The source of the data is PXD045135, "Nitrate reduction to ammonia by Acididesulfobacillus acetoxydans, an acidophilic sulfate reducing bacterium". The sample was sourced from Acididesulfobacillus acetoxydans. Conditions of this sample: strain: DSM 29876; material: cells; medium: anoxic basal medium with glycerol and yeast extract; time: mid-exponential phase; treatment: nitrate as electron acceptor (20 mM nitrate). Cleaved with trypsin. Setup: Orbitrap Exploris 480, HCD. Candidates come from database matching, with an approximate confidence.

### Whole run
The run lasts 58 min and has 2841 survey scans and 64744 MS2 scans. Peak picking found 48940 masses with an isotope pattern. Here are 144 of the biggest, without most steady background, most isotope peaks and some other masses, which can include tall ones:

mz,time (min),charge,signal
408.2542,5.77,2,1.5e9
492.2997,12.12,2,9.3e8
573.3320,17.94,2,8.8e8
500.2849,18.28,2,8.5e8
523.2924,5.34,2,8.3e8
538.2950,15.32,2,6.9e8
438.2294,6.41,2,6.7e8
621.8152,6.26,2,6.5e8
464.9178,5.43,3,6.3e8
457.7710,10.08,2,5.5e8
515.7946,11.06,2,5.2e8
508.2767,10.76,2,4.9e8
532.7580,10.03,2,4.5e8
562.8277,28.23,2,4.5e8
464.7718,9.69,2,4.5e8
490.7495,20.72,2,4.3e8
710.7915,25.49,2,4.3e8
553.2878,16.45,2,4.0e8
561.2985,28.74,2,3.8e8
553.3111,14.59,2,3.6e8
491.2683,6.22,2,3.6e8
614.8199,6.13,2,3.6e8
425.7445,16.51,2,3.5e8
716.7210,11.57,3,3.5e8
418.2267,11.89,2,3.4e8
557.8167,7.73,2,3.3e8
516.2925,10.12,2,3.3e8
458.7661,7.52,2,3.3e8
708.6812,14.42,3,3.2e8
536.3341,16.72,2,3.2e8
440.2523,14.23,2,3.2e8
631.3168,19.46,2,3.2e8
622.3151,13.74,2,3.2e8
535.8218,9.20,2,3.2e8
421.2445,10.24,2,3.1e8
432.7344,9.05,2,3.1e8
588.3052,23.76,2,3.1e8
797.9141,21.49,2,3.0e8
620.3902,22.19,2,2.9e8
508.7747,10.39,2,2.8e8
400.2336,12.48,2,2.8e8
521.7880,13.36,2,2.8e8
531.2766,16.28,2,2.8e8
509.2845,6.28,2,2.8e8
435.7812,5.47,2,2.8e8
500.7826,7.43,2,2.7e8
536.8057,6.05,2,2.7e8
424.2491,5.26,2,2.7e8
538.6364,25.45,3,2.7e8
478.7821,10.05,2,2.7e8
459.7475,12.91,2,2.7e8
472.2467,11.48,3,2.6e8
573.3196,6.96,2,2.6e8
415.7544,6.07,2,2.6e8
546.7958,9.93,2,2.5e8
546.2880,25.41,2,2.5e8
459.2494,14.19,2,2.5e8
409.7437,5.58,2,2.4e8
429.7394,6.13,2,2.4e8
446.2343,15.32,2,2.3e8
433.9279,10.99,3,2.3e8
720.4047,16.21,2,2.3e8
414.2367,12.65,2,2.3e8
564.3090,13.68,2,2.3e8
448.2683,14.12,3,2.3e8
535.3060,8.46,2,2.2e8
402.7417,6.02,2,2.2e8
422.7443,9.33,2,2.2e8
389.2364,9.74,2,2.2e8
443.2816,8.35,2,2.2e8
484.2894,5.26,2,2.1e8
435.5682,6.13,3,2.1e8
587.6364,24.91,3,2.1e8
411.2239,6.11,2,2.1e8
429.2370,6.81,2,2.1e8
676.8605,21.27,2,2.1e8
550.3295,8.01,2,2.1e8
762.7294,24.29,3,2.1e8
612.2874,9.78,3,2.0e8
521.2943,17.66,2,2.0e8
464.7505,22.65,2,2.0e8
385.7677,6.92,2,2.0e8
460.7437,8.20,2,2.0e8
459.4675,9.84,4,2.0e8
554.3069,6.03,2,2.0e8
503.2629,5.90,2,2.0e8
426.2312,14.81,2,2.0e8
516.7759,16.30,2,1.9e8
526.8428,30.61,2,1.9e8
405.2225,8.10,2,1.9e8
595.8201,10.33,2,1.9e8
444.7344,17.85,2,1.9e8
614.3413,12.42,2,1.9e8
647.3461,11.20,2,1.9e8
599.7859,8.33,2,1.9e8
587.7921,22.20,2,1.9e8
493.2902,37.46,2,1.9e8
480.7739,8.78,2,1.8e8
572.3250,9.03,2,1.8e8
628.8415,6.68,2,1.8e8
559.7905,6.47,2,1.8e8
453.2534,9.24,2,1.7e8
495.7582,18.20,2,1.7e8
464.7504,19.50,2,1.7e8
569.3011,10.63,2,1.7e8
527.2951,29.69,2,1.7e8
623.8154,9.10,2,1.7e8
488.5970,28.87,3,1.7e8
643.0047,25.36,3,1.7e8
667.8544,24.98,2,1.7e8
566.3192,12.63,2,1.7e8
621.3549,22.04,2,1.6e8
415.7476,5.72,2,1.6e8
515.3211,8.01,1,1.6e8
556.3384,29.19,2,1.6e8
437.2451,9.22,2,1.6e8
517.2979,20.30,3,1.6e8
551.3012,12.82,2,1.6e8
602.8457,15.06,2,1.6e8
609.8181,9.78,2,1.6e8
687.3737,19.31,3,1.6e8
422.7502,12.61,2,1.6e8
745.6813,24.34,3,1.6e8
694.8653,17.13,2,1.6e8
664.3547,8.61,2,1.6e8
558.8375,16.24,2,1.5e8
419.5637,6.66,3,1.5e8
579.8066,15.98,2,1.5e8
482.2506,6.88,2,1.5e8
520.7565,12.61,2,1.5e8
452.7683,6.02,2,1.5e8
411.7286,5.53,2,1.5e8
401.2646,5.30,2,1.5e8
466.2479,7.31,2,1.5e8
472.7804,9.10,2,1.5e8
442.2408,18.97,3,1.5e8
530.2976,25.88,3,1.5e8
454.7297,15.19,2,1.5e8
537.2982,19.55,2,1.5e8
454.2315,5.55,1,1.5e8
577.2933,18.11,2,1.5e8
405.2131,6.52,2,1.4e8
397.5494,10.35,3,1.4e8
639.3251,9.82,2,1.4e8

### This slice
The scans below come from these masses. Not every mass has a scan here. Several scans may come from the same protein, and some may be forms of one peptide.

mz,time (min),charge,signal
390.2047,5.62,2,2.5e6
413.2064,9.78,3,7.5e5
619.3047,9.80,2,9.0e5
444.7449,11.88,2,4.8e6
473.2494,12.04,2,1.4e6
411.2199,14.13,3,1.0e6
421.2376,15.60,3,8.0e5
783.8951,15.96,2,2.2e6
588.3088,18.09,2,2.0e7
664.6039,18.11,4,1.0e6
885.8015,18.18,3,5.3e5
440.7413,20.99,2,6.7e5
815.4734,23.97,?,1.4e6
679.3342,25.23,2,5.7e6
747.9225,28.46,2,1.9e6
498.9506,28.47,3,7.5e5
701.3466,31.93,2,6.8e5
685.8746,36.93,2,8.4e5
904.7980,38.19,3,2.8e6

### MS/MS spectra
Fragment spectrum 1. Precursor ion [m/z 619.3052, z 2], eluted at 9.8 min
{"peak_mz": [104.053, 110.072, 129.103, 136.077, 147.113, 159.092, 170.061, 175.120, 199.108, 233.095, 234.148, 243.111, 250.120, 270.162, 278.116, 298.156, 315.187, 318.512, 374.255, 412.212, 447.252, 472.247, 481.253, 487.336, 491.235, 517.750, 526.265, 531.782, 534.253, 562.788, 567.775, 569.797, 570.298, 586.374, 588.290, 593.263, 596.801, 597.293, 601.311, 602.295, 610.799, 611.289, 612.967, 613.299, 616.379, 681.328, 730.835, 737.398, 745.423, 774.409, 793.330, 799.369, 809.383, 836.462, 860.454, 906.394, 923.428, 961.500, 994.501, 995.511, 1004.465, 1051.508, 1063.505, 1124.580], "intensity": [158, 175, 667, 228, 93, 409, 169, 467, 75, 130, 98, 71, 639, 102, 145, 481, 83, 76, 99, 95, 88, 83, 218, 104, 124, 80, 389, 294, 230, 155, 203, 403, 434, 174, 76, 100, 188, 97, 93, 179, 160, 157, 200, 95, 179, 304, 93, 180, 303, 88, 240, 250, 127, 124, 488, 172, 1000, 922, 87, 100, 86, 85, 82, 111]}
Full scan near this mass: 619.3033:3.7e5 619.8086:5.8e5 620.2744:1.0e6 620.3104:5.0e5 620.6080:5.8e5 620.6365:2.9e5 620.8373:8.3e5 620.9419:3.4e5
Potential peptides:
#1 WKNQFGENSK, probability 99%
From: Bifunctional phosphoglucose/phosphomannose isomerase (DEACI_1558, A0A8S0Y2J6)
Interpreted peaks: y1 = 147.11 | y2 = 234.15 | y5 = 534.25 | y6 = 681.33 | y7 = 809.38 | y8 = 923.43 | y9 = 1051.51 | y9²⁺ = 526.27 | b2 = 315.19 | b8 = 1004.47 | y1-H2O = 129.10 | y8-NH3 = 906.39 | y9-NH3²⁺ = 517.75 | b2-NH3 = 298.16 | precursor-NH3²⁺ = 610.80 | imm(W) = 159.09

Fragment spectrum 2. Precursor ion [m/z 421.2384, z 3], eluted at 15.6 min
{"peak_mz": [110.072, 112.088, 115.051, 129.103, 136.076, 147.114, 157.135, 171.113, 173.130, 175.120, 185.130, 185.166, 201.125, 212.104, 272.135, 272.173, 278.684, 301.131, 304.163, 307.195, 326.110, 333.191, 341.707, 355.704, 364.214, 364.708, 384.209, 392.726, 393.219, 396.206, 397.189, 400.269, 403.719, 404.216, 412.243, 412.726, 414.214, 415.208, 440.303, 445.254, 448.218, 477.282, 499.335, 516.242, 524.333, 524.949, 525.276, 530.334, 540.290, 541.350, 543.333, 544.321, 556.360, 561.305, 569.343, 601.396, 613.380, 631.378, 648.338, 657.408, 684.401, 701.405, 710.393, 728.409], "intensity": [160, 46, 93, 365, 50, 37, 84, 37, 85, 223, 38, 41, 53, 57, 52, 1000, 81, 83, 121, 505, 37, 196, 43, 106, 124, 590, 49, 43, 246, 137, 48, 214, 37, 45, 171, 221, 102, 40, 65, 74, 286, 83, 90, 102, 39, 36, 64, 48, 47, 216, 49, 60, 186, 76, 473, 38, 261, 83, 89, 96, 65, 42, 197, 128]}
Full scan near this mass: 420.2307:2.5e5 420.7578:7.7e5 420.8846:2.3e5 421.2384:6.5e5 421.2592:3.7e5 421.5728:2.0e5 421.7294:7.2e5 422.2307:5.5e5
Potential peptides:
#1 LKAMVASLDGTR, probability 99%
From: Porphobilinogen deaminase (hemC, A0A8S0W8D1)
Interpreted peaks: y1 = 175.12 | y3 = 333.19 | y4 = 448.22 | y5 = 561.31 | y6 = 648.34 | b5 = 543.33 | b5²⁺ = 272.17 | b7 = 701.41 | imm(R-NH3) = 112.09

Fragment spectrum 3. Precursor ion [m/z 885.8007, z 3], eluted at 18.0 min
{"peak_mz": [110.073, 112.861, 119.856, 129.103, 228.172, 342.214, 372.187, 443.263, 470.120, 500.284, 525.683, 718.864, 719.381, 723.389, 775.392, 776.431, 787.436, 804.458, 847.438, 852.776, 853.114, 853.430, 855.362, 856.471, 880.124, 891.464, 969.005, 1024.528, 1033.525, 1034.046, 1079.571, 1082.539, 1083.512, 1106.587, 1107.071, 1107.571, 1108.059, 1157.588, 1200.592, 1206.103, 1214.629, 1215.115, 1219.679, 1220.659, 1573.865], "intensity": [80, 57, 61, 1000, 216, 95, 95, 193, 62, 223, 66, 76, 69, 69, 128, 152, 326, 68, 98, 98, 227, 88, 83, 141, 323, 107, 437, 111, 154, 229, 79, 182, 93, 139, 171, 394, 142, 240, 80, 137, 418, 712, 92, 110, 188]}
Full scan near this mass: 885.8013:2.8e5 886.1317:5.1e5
Potential peptides:
#1 VKNTFEPEHPGTVISKDYIGPQAK, probability 99%
From: aspartate kinase (DEACI_2482, A0A8S0X623)
Interpreted peaks: y5 = 500.28 | y7 = 776.43 | y8 = 891.46 | y10 = 1106.59 | y11 = 1219.68 | y15 = 1573.87 | y15²⁺ = 787.44 | y18²⁺ = 969.01 | y19²⁺ = 1033.53 | y21²⁺ = 1157.59 | y22²⁺ = 1214.63 | y23³⁺ = 852.78 | b2 = 228.17 | b3 = 342.21 | b4 = 443.26 | b6 = 719.38 | b9 = 1082.54 | b13²⁺ = 718.86 | b14²⁺ = 775.39 | b20²⁺ = 1107.07 | y1-H2O = 129.10 | y16-NH3²⁺ = 847.44 | y19-H2O²⁺ = 1024.53 | y22-NH3²⁺ = 1206.10 | precursor-NH3³⁺ = 880.12 | imm(H) = 110.07 | y23³⁺ M+1 = 853.11 | b20²⁺ M+1 = 1107.57

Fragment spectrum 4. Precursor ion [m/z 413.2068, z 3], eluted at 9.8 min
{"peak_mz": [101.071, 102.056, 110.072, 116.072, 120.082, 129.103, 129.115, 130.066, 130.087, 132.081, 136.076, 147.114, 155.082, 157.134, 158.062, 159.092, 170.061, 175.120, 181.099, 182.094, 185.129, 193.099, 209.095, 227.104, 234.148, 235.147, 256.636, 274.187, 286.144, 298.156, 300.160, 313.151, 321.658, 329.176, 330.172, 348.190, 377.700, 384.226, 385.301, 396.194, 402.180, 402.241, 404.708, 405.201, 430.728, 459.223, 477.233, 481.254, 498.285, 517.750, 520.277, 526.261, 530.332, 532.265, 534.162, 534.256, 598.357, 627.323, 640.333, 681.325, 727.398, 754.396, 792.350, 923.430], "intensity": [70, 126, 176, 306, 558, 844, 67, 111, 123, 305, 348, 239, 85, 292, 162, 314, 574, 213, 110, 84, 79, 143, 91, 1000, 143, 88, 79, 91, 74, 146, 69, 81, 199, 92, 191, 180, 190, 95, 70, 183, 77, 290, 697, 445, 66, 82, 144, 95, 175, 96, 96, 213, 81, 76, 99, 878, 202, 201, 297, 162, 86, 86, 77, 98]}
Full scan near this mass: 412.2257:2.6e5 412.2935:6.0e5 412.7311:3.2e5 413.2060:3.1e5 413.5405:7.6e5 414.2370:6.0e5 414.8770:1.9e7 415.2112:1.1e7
Same neutral mass as scan 1, in a different charge state and at about the same time. The peaks in common include scan 1's y1, y2, y5, y6, y8 and y9²⁺.
Potential peptides:
#1 WKNQFGENSK, probability 99%
From: Bifunctional phosphoglucose/phosphomannose isomerase (DEACI_1558, A0A8S0Y2J6)
Interpreted peaks: y1 = 147.11 | y2 = 234.15 | y3 = 348.19 | y4 = 477.23 | y5 = 534.26 | y6 = 681.33 | y7²⁺ = 405.20 | y8 = 923.43 | y9²⁺ = 526.26 | y1-H2O = 129.10 | y1-NH3 = 130.09 | y4-H2O = 459.22 | y7-NH3 = 792.35 | y7-H2O²⁺ = 396.19 | y9-NH3²⁺ = 517.75 | b2-NH3 = 298.16 | imm(Q) = 101.07 | imm(E) = 102.06 | imm(F) = 120.08 | imm(W) = 159.09

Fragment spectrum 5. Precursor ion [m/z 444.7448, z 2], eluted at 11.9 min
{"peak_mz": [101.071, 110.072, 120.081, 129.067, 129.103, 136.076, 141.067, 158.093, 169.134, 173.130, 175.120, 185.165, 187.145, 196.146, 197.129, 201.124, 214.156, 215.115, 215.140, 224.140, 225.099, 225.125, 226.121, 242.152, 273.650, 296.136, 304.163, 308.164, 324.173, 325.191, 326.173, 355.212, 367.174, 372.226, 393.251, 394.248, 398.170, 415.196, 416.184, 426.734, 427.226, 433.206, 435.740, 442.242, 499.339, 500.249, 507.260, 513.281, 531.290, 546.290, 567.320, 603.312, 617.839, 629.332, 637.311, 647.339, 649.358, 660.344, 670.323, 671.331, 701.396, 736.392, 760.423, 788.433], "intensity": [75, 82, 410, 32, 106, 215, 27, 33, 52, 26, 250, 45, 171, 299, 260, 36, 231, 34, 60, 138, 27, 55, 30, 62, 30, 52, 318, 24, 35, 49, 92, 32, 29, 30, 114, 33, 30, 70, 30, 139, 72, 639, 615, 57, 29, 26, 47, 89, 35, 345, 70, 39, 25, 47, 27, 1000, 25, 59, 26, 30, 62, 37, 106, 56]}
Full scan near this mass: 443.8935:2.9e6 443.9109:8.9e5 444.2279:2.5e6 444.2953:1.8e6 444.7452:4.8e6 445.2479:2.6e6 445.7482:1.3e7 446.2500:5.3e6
Potential peptides:
#1 QLTIEER, probability 99%
From: aspartate kinase (DEACI_2482, A0A8S0X623)
Interpreted peaks: y1 = 175.12 | y2 = 304.16 | y3 = 433.21 | y4 = 546.29 | y4²⁺ = 273.65 | y5 = 647.34 | y5²⁺ = 324.17 | y6 = 760.42 | b2 = 242.15 | y1-NH3 = 158.09 | y3-H2O = 415.20 | y3-NH3 = 416.18 | y5-H2O = 629.33 | b2-H2O = 224.14 | b2-NH3 = 225.13 | b3-H2O = 325.19 | b3-NH3 = 326.17 | b5-H2O = 567.32 | a1 = 101.07 | a2 = 214.16 | precursor-H2O²⁺ = 435.74 | int. LT-CO = 187.15 | int. LT-H2O = 197.13 | int. LT = 215.14
Probable co-eluting peptide: NKYTYFASHAK, 3+, precursor 443.89. Ions: y3 = 355.21 | y4 = 442.24 | b4 = 507.26 | y5 = 513.28 | b5 = 670.32

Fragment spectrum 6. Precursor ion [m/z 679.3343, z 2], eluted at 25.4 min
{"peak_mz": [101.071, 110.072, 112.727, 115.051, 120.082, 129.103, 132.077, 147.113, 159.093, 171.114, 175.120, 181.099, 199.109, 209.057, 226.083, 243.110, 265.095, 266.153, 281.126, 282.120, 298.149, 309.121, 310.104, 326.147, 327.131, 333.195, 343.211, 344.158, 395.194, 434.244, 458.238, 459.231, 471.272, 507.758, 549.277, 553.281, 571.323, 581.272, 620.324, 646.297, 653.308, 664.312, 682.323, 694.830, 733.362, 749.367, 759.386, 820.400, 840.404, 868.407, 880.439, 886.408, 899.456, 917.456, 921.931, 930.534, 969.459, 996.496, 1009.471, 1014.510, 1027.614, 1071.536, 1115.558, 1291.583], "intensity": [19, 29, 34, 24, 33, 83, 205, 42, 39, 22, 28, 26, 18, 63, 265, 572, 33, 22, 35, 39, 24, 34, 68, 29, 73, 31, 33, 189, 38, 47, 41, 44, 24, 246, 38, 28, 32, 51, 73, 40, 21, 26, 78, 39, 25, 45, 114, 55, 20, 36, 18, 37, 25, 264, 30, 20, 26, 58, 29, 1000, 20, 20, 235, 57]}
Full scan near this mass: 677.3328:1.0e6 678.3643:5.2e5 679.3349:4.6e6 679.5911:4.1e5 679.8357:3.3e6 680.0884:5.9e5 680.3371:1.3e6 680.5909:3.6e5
Potential peptides:
#1 NQTPPAEWTWK, probability 99%
From: Leucine--tRNA ligase (leuS, A0A8S0VVF4)
Interpreted peaks: y1 = 147.11 | y2 = 333.20 | y3 = 434.24 | y4 = 620.32 | y5 = 749.37 | y6 = 820.40 | y7 = 917.46 | y7²⁺ = 459.23 | y8 = 1014.51 | y8²⁺ = 507.76 | y9 = 1115.56 | b2 = 243.11 | b3 = 344.16 | y1-H2O = 129.10 | y8-H2O = 996.50 | y9-H2O²⁺ = 549.28 | b2-NH3 = 226.08 | b3-H2O = 326.15 | b3-NH3 = 327.13 | int. TP-CO = 171.11 | int. TP-H2O = 181.10 | int. TP = 199.11 | int. PPA = 266.15 | int. PPAE = 395.19 | int. PPAEW = 581.27 | int. PPAEWT = 682.32 | imm(Q) = 101.07 | imm(W) = 159.09
Probable co-eluting peptide: TRIHDTEHWDPPATGAGIGMIDAPR, 4+, precursor 679.33. Ions: y1 = 175.12 | y3 = 343.21 | y4 = 458.24 | y5 = 571.32 | y7 = 759.39 | b10 = 1291.58

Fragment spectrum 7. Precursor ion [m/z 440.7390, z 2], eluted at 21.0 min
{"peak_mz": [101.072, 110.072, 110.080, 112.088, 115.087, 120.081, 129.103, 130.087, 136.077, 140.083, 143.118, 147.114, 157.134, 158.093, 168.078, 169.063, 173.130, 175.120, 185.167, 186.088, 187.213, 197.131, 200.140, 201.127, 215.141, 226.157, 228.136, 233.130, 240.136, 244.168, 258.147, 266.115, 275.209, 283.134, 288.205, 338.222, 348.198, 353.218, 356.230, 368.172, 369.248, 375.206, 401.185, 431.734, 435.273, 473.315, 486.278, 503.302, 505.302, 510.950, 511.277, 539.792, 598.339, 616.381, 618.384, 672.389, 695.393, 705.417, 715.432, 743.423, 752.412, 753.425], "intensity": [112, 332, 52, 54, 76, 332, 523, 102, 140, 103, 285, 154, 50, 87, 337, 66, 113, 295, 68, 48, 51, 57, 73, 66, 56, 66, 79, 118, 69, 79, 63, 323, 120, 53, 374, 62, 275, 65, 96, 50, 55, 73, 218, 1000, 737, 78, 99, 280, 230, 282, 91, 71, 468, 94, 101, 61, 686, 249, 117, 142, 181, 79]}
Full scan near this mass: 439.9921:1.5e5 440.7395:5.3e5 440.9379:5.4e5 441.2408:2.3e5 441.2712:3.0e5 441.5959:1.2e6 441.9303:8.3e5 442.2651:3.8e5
Potential peptides:
#1 QGPYFLR, probability 99%
From: Collagenase-like protease (DEACI_0611, A0A8S0Y1U2)
Interpreted peaks: y1 = 175.12 | y2 = 288.21 | y3 = 435.27 | y4 = 598.34 | y5 = 695.39 | y5²⁺ = 348.20 | y6 = 752.41 | b2 = 186.09 | b2-H2O = 168.08 | b2-NH3 = 169.06 | b3-NH3 = 266.12 | a1 = 101.07 | a2 = 158.09 | precursor-H2O²⁺ = 431.73 | imm(R-NH3) = 112.09 | imm(F) = 120.08 | imm(Y) = 136.08
Probable co-eluting peptide: KNIFISLTEKK, 3+, precursor 440.94. Ions: y1 = 147.11 | y2 = 275.21 | b3 = 356.23 | b4 = 503.30 | y4 = 505.30 | b5 = 616.38 | y5 = 618.38 | y6 = 705.42

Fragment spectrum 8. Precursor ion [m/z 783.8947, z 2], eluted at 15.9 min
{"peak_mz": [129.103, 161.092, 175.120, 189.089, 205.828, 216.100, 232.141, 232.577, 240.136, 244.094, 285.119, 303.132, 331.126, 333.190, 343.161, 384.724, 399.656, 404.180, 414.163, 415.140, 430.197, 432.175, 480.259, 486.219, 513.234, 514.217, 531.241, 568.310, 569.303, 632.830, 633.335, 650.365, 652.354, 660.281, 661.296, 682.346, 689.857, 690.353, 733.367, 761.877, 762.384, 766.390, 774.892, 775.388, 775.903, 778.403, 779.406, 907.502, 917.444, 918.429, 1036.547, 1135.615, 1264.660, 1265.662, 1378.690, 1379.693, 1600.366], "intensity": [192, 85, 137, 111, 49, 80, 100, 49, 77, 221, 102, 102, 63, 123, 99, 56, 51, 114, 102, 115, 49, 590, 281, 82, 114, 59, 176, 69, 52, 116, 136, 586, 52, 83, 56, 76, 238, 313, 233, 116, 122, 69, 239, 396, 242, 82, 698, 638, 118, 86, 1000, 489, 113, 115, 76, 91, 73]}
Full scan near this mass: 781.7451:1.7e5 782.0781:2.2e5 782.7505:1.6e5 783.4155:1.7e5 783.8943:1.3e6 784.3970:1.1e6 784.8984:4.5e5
Potential peptides:
#1 TSNEVEKEGLFTGR, probability 99%
From: Leucine--tRNA ligase (leuS, A0A8S0VVF4)
Interpreted peaks: y1 = 175.12 | y2 = 232.14 | y3 = 333.19 | y4 = 480.26 | y6 = 650.37 | y7 = 779.41 | y8 = 907.50 | y9 = 1036.55 | y10 = 1135.62 | y10²⁺ = 568.31 | y11 = 1264.66 | y11²⁺ = 632.83 | y12 = 1378.69 | y12²⁺ = 689.86 | y13²⁺ = 733.37 | b2 = 189.09 | b3 = 303.13 | b4 = 432.18 | b5 = 531.24 | b6 = 660.28 | y6-NH3 = 633.34 | y7-NH3 = 762.38 | b3-H2O = 285.12 | b4-H2O = 414.16 | b4-NH3 = 415.14 | b5-H2O = 513.23 | b5-NH3 = 514.22 | a2 = 161.09 | a4 = 404.18 | precursor-H2O²⁺ = 774.89 | precursor-NH3²⁺ = 775.39 | int. NE-CO = 216.10 | int. NE = 244.09 | int. SNE = 331.13 | int. NEV = 343.16 | int. SNEV = 430.20 | y12²⁺ M+1 = 690.35 | y11 M+1 = 1265.66 | y12 M+1 = 1379.69

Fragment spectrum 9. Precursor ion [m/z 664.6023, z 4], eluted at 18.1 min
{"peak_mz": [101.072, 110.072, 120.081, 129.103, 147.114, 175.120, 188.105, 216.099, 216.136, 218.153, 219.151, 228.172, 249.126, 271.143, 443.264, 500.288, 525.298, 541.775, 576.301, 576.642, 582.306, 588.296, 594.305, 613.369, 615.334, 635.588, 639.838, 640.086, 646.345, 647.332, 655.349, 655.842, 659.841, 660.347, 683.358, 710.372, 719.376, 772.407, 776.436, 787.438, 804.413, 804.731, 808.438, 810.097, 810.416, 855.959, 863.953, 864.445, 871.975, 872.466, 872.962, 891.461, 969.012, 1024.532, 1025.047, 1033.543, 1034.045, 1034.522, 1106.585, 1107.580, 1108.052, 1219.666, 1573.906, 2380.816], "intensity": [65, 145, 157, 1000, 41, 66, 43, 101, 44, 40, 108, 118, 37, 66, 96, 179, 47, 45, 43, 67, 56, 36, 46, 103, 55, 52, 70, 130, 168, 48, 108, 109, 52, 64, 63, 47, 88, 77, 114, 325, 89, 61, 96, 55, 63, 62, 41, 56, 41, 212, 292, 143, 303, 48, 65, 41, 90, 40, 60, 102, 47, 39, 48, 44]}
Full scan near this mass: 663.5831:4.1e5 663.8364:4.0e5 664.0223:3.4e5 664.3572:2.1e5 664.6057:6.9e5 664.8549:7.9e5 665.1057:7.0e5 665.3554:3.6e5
Same neutral mass as scan 3, in a different charge state and at about the same time. Shared peaks include scan 3's y5, y7, y8, y10, y11, y15²⁺, y18²⁺ and y19²⁺.
Potential peptides:
#1 VKNTFEPEHPGTVISKDYIGPQAK, probability 99%
From: aspartate kinase (DEACI_2482, A0A8S0X623)
Interpreted peaks: y1 = 147.11 | y2 = 218.15 | y5 = 500.29 | y6 = 613.37 | y7 = 776.44 | y8 = 891.46 | y10 = 1106.59 | y11 = 1219.67 | y15²⁺ = 787.44 | y15³⁺ = 525.30 | y16²⁺ = 855.96 | y18²⁺ = 969.01 | y18³⁺ = 646.35 | y19²⁺ = 1033.54 | y22³⁺ = 810.10 | y23⁴⁺ = 639.84 | b2 = 228.17 | b4 = 443.26 | b6 = 719.38 | b9²⁺ = 541.78 | y1-H2O = 129.10 | y19-H2O²⁺ = 1024.53 | b15-NH3²⁺ = 810.42 | precursor-NH3⁴⁺ = 660.35 | imm(Q) = 101.07 | imm(H) = 110.07 | imm(F) = 120.08 | y23⁴⁺ M+1 = 640.09 | y19²⁺ M+1 = 1034.05

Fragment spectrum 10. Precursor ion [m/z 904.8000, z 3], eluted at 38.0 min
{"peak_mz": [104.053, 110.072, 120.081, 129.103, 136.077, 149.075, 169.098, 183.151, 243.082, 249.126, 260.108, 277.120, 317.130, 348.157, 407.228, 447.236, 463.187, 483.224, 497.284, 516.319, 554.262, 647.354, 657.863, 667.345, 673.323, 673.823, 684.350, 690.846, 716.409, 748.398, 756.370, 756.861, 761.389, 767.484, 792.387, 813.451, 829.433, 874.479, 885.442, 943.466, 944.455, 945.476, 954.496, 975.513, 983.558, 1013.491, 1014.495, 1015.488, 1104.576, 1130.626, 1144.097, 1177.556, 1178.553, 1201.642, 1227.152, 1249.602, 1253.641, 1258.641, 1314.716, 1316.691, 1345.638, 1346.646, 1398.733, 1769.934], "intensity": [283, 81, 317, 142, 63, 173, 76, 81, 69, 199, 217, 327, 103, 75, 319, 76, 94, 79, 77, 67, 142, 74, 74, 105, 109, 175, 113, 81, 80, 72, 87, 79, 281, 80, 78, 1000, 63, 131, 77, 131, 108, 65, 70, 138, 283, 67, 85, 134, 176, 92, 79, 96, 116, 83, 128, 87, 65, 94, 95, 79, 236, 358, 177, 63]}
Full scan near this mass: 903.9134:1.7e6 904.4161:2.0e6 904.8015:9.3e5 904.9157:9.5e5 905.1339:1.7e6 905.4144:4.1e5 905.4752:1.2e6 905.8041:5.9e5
Potential peptides:
#1 MQGYNVLHPIGWDAFGLPAENAAIK, probability 90%
From: Leucine--tRNA ligase (leuS, A0A8S0VVF4)
Interpreted peaks: y5 = 516.32 | y8 = 813.45 | y8²⁺ = 407.23 | y10 = 983.56 | y11 = 1130.63 | y13 = 1316.69 | y17 = 1769.93 | y23²⁺ = 1227.15 | b2 = 260.11 | b3 = 317.13 | b13²⁺ = 756.37 | y1-H2O = 129.10 | b2-NH3 = 243.08 | int. PAENA = 483.22 | int. PAENAA = 554.26 | imm(M) = 104.05 | imm(H) = 110.07 | imm(F) = 120.08 | imm(Y) = 136.08
Probable co-eluting peptide: KLGANIGINSSLDDPIETLNSLTNGR, 3+, precursor 904.81. Ions: y4 = 447.24 | y6 = 647.35 | y7 = 761.39 | b8 = 767.48 | y8 = 874.48 | y10 = 1104.58 | y12 = 1314.72 | b14 = 1398.73

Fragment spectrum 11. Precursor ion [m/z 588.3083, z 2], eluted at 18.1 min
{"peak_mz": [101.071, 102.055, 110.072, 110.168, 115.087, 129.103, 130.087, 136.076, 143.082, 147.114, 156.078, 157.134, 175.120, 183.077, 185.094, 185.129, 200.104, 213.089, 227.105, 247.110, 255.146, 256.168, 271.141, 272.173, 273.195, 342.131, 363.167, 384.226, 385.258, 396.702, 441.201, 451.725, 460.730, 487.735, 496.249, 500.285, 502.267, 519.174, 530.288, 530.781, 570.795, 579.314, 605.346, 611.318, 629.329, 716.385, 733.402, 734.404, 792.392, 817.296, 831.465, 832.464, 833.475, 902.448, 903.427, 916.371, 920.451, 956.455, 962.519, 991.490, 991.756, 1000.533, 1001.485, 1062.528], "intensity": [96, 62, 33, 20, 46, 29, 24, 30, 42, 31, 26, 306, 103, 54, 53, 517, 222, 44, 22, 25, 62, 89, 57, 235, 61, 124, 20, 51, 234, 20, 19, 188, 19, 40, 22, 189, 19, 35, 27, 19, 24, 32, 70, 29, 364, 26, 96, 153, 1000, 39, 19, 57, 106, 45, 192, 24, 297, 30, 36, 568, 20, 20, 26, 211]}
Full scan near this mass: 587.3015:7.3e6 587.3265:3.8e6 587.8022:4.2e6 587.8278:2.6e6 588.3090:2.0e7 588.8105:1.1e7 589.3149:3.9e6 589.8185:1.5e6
Potential peptides:
#1 LAAQYEDIPR, probability 99%
From: Leucine--tRNA ligase (leuS, A0A8S0VVF4)
Interpreted peaks: y1 = 175.12 | y2 = 272.17 | y3 = 385.26 | y4 = 500.29 | y5 = 629.33 | y6 = 792.39 | y6²⁺ = 396.70 | y7 = 920.45 | y7²⁺ = 460.73 | y8 = 991.49 | y8²⁺ = 496.25 | y9 = 1062.53 | b2 = 185.13 | b3 = 256.17 | b4 = 384.23 | y2-NH3 = 255.15 | y5-H2O = 611.32 | y7-H2O = 902.45 | y7-NH3 = 903.43 | y7-H2O²⁺ = 451.73 | y8-NH3²⁺ = 487.74 | a2 = 157.13 | int. AA-CO = 115.09 | int. AA = 143.08 | int. AQ = 200.10 | int. AAQ = 271.14 | int. AQY = 363.17 | imm(Q) = 101.07 | imm(E) = 102.06 | imm(Y) = 136.08

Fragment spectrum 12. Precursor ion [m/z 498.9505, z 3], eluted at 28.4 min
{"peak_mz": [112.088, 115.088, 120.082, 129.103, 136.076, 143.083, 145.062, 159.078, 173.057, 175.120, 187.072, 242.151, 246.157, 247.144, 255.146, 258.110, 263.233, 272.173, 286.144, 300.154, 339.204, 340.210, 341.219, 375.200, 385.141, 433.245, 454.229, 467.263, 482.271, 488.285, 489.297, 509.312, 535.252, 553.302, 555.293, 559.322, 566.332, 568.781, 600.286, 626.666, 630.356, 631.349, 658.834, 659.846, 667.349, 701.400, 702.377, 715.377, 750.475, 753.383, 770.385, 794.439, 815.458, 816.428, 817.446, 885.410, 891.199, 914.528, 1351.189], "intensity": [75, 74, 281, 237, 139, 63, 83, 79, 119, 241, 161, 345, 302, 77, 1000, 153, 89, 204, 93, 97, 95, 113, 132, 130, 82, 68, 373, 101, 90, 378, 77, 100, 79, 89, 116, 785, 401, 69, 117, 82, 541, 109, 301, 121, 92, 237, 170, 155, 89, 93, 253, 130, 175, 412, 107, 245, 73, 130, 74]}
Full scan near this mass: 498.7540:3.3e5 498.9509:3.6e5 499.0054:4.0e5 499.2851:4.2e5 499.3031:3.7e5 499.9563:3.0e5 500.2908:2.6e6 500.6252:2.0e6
Potential peptides:
#1 IQVPAGIDAAALEAR, probability 99%
From: Leucine--tRNA ligase (leuS, A0A8S0VVF4)
Interpreted peaks: y1 = 175.12 | y2 = 246.16 | y3 = 375.20 | y4 = 488.29 | y5 = 559.32 | y6 = 630.36 | y7 = 701.40 | y8 = 816.43 | b2 = 242.15 | b3 = 341.22 | b5 = 509.31 | b6 = 566.33 | b8 = 794.44 | int. DAA = 258.11 | int. GID = 286.14 | int. IDA = 300.15 | int. PAGI = 339.20 | int. PAGID = 454.23 | imm(R-NH3) = 112.09

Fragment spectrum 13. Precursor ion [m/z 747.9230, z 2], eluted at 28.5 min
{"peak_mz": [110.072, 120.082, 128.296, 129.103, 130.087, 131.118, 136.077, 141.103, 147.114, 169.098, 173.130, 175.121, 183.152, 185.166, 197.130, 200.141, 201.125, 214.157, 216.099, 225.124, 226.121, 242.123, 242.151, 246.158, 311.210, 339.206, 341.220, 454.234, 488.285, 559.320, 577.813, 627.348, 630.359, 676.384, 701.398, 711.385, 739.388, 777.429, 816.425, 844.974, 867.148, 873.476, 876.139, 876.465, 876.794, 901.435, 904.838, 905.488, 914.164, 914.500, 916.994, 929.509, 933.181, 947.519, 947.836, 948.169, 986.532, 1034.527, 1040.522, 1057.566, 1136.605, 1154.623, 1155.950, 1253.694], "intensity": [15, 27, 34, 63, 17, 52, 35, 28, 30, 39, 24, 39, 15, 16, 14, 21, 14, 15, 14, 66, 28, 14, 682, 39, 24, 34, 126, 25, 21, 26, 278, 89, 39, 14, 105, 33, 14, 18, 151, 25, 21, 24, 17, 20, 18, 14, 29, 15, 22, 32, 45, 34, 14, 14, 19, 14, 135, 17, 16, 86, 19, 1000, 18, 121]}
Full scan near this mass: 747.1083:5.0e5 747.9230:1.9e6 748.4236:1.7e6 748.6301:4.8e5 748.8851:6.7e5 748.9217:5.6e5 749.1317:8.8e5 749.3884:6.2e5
The same neutral mass as scan 12, at another charge and at about the same time. Recurring here: that scan's b3, y1, y2, y4, y5, y6, y7 and y8.
Potential peptides:
#1 IQVPAGIDAAALEAR, probability 99%
From: Leucine--tRNA ligase (leuS, A0A8S0VVF4)
Interpreted peaks: y1 = 175.12 | y2 = 246.16 | y4 = 488.29 | y5 = 559.32 | y6 = 630.36 | y7 = 701.40 | y8 = 816.43 | y9 = 929.51 | y10 = 986.53 | y11 = 1057.57 | y12 = 1154.62 | y12²⁺ = 577.81 | y13 = 1253.69 | y13²⁺ = 627.35 | b2 = 242.15 | b3 = 341.22 | y12-H2O = 1136.61 | b2-NH3 = 225.12 | a2 = 214.16 | int. PA-CO = 141.10 | int. PA = 169.10 | int. VP = 197.13 | int. PAG = 226.12 | int. PAGI = 339.21 | int. PAGID = 454.23

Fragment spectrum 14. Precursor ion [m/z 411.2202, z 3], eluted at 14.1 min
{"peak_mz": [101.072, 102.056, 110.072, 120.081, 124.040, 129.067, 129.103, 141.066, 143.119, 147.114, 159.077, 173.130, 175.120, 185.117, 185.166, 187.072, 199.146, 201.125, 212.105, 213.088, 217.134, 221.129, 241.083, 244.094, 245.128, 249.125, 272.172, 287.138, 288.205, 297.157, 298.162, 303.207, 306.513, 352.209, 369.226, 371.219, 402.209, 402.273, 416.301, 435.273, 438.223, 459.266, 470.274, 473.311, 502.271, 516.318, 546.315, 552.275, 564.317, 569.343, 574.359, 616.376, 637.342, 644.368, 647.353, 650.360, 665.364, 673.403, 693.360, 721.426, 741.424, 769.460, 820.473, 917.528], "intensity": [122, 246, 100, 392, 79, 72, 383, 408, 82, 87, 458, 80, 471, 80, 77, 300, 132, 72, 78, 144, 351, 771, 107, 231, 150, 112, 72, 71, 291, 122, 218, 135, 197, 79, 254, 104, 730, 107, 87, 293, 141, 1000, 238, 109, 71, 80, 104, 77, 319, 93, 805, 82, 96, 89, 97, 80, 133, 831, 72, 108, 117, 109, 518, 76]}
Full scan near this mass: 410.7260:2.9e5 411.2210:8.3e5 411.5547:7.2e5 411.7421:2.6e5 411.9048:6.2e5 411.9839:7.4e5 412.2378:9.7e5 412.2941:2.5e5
Potential peptides:
#1 GEGAPFGAEIKR, probability 98%
From: Beta-Ala-Xaa dipeptidase (DEACI_3320, A0A8S0X0K9)
Interpreted peaks: y1 = 175.12 | y3 = 416.30 | y5 = 616.38 | y6 = 673.40 | y7 = 820.47 | y8 = 917.53 | y8²⁺ = 459.27 | b2 = 187.07 | b3 = 244.09 | a2 = 159.08 | imm(E) = 102.06 | imm(F) = 120.08
Probable co-eluting peptide: VLDHSLVTPPR, 3+, precursor 411.90. Ions: y2 = 272.17 | y3 = 369.23 | y4 = 470.27 | y5 = 569.34 | b6 = 665.36 | y7 = 769.46

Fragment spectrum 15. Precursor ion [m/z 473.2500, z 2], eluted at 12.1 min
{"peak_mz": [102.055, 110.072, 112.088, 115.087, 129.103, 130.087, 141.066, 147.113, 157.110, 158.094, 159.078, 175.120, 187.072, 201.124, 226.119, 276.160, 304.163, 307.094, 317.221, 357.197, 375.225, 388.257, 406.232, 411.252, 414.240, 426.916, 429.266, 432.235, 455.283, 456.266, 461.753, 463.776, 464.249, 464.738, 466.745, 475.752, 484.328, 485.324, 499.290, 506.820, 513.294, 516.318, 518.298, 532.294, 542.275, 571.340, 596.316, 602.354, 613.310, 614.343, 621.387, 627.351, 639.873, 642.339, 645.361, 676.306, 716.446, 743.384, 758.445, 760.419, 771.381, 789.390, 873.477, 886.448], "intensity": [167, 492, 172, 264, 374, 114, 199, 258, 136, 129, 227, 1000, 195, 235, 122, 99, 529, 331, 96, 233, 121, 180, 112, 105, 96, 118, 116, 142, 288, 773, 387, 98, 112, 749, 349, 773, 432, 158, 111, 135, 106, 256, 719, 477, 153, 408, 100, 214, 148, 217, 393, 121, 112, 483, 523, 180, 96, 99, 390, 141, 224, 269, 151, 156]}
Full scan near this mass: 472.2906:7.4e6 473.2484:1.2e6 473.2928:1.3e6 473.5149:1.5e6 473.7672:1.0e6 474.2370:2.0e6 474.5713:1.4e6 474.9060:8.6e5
Potential peptides:
#1 RLGWEER, probability 85%
From: Porphobilinogen deaminase (hemC, A0A8S0W8D1)
Interpreted peaks: y1 = 175.12 | y2 = 304.16 | y5 = 676.31 | y6 = 789.39 | b4 = 513.29 | b5 = 642.34 | b6 = 771.38 | y1-H2O = 157.11 | y1-NH3 = 158.09 | a5 = 614.34 | a6 = 743.38 | precursor-H2O²⁺ = 464.25 | precursor-NH3²⁺ = 464.74 | imm(E) = 102.06 | imm(R-NH3) = 112.09
Probable co-eluting peptide: ADLEQAGLK, 2+, precursor 472.76. Ions: y1 = 147.11 | b2 = 187.07 | y3 = 317.22 | y4 = 388.26 | y5 = 516.32 | y6 = 645.36 | y7 = 758.45

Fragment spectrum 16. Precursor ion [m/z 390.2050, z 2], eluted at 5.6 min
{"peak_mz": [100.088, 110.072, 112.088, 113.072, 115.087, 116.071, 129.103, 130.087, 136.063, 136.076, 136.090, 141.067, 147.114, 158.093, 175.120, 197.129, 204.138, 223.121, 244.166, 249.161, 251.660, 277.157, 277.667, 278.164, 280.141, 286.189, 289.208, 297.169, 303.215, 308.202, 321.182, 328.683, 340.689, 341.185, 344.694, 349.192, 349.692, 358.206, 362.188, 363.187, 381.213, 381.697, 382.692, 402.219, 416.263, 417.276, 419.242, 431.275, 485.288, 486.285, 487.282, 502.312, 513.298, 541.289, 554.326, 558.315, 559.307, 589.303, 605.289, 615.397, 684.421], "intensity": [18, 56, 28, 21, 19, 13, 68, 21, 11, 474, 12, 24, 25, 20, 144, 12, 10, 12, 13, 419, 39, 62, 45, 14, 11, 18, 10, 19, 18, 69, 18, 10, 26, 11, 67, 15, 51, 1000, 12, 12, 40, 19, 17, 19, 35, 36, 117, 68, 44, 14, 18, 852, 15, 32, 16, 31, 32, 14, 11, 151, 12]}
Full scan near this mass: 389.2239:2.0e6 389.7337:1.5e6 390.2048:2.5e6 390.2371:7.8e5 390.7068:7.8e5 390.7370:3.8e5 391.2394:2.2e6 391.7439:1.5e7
Potential peptides: not identified

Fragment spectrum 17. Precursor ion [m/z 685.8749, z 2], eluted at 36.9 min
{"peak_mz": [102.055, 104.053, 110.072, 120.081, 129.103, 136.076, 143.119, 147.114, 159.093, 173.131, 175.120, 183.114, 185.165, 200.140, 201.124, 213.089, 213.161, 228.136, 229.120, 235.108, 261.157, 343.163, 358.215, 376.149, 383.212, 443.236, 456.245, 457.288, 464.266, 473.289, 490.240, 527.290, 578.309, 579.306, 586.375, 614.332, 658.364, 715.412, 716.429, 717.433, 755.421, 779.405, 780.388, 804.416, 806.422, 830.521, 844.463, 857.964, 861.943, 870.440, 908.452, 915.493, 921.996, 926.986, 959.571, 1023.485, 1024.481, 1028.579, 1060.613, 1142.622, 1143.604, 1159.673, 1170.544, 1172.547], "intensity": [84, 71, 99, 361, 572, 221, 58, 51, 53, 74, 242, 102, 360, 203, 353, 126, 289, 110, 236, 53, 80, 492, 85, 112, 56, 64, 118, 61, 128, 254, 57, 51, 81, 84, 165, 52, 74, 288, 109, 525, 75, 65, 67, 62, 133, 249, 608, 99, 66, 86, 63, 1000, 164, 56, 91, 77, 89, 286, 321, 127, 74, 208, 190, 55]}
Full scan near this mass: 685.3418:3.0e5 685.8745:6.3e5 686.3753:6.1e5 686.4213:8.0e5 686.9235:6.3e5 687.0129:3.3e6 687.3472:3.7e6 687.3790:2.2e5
Potential peptides:
#1 DLNLAEELGQLR, probability 99%
From: Collagenase-like protease (DEACI_0611, A0A8S0Y1U2)
Interpreted peaks: y1 = 175.12 | y4 = 473.29 | y5 = 586.38 | y6 = 715.41 | y6²⁺ = 358.22 | y7 = 844.46 | y8 = 915.49 | y9 = 1028.58 | y10 = 1142.62 | b2 = 229.12 | b3 = 343.16 | b4 = 456.25 | b5 = 527.29 | a2 = 201.12 | imm(E) = 102.06
Probable co-eluting peptide: IVVTEIPFLVNK, 2+, precursor 686.42. Ions: y1 = 147.11 | b2 = 213.16 | y2 = 261.16 | y6 = 717.43 | y7 = 830.52 | y9 = 1060.61 | y10 = 1159.67

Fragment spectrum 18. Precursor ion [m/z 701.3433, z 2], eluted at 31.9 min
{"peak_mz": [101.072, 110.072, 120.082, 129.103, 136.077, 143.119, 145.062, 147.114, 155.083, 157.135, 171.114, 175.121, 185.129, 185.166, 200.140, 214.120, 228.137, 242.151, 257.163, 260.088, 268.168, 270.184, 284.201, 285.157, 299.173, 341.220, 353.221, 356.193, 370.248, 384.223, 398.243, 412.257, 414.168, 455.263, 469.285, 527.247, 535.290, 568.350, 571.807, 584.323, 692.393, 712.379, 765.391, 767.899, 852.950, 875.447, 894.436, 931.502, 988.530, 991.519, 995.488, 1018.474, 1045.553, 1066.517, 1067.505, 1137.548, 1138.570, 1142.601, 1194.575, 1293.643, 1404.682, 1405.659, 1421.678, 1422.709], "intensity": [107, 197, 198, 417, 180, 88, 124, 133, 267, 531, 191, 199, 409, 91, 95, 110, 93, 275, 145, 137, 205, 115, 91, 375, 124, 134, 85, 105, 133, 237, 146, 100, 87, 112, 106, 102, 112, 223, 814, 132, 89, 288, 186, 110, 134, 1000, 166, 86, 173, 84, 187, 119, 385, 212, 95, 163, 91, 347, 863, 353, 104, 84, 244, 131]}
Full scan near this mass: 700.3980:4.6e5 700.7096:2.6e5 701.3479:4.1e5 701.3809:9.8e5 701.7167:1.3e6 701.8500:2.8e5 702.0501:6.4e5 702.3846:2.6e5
Potential peptides:
#1 SGDPGIYQYFVR, probability 99%
From: aspartate kinase (DEACI_2482, A0A8S0X623)
Interpreted peaks: y1 = 175.12 | y4 = 584.32 | y5 = 712.38 | y6 = 875.45 | y7 = 988.53 | y8 = 1045.55 | y9 = 1142.60 | y9²⁺ = 571.81 | b2 = 145.06 | b3 = 260.09 | b5 = 414.17 | b6 = 527.25 | y2-NH3 = 257.16 | int. PGI = 268.17 | imm(Q) = 101.07 | imm(F) = 120.08 | imm(Y) = 136.08
Probable co-eluting peptide: LAGGVAVIQVGAATETEMKEK, 3+, precursor 701.38. Ions: y1 = 147.11 | b2 = 185.13 | b3 = 242.15 | b4 = 299.17 | b5 = 398.24 | y4 = 535.29 | b7 = 568.35 | y9 = 1066.52 | y10 = 1137.55 | y11 = 1194.58 | y12 = 1293.64

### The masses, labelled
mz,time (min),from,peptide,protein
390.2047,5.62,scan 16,unlabelled,-
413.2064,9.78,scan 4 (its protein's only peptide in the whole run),WKNQFGENSK,Bifunctional phosphoglucose/phosphomannose isomerase (A0A8S0Y2J6) (rests on one peptide)
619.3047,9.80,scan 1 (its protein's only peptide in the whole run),WKNQFGENSK,Bifunctional phosphoglucose/phosphomannose isomerase (A0A8S0Y2J6) (rests on one peptide)
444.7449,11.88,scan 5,QLTIEER,aspartate kinase (A0A8S0X623)
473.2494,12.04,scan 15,RLGWEER,hemC
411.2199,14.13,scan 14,GEGAPFGAEIKR,Beta-Ala-Xaa dipeptidase (A0A8S0X0K9)
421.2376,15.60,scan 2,LKAMVASLDGTR,hemC
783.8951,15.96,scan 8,TSNEVEKEGLFTGR,leuS
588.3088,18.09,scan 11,LAAQYEDIPR,leuS
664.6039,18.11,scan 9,VKNTFEPEHPGTVISKDYIGPQAK,aspartate kinase (A0A8S0X623)
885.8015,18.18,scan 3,VKNTFEPEHPGTVISKDYIGPQAK,aspartate kinase (A0A8S0X623)
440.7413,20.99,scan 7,QGPYFLR,Collagenase-like protease (A0A8S0Y1U2)
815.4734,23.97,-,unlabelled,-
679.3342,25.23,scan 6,NQTPPAEWTWK,leuS
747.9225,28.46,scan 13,IQVPAGIDAAALEAR,leuS
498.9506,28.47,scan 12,IQVPAGIDAAALEAR,leuS
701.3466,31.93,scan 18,SGDPGIYQYFVR,aspartate kinase (A0A8S0X623)
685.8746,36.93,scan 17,DLNLAEELGQLR,Collagenase-like protease (A0A8S0Y1U2)
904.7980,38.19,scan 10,MQGYNVLHPIGWDAFGLPAENAAIK,leuS

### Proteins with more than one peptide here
- Scans 2 and 15: 2 peptides of Porphobilinogen deaminase (hemC, A0A8S0W8D1). These scans cover residues 174-180 and 257-268 of its 303 residues.
- Scans 3, 5, 9 and 18: 3 peptides of aspartate kinase (DEACI_2482, A0A8S0X623). These scans cover residues 44-55, 163-169 and 281-304 of its 450 residues.
- Scans 6, 8, 10, 11, 12 and 13: 5 peptides of Leucine--tRNA ligase (leuS, A0A8S0VVF4). These scans cover residues 68-103, 297-310, 640-649 and 810-824 of its 856 residues.
- Scans 7 and 17: 2 peptides of Collagenase-like protease (DEACI_0611, A0A8S0Y1U2). These scans cover residues 248-259 and 764-770 of its 873 residues.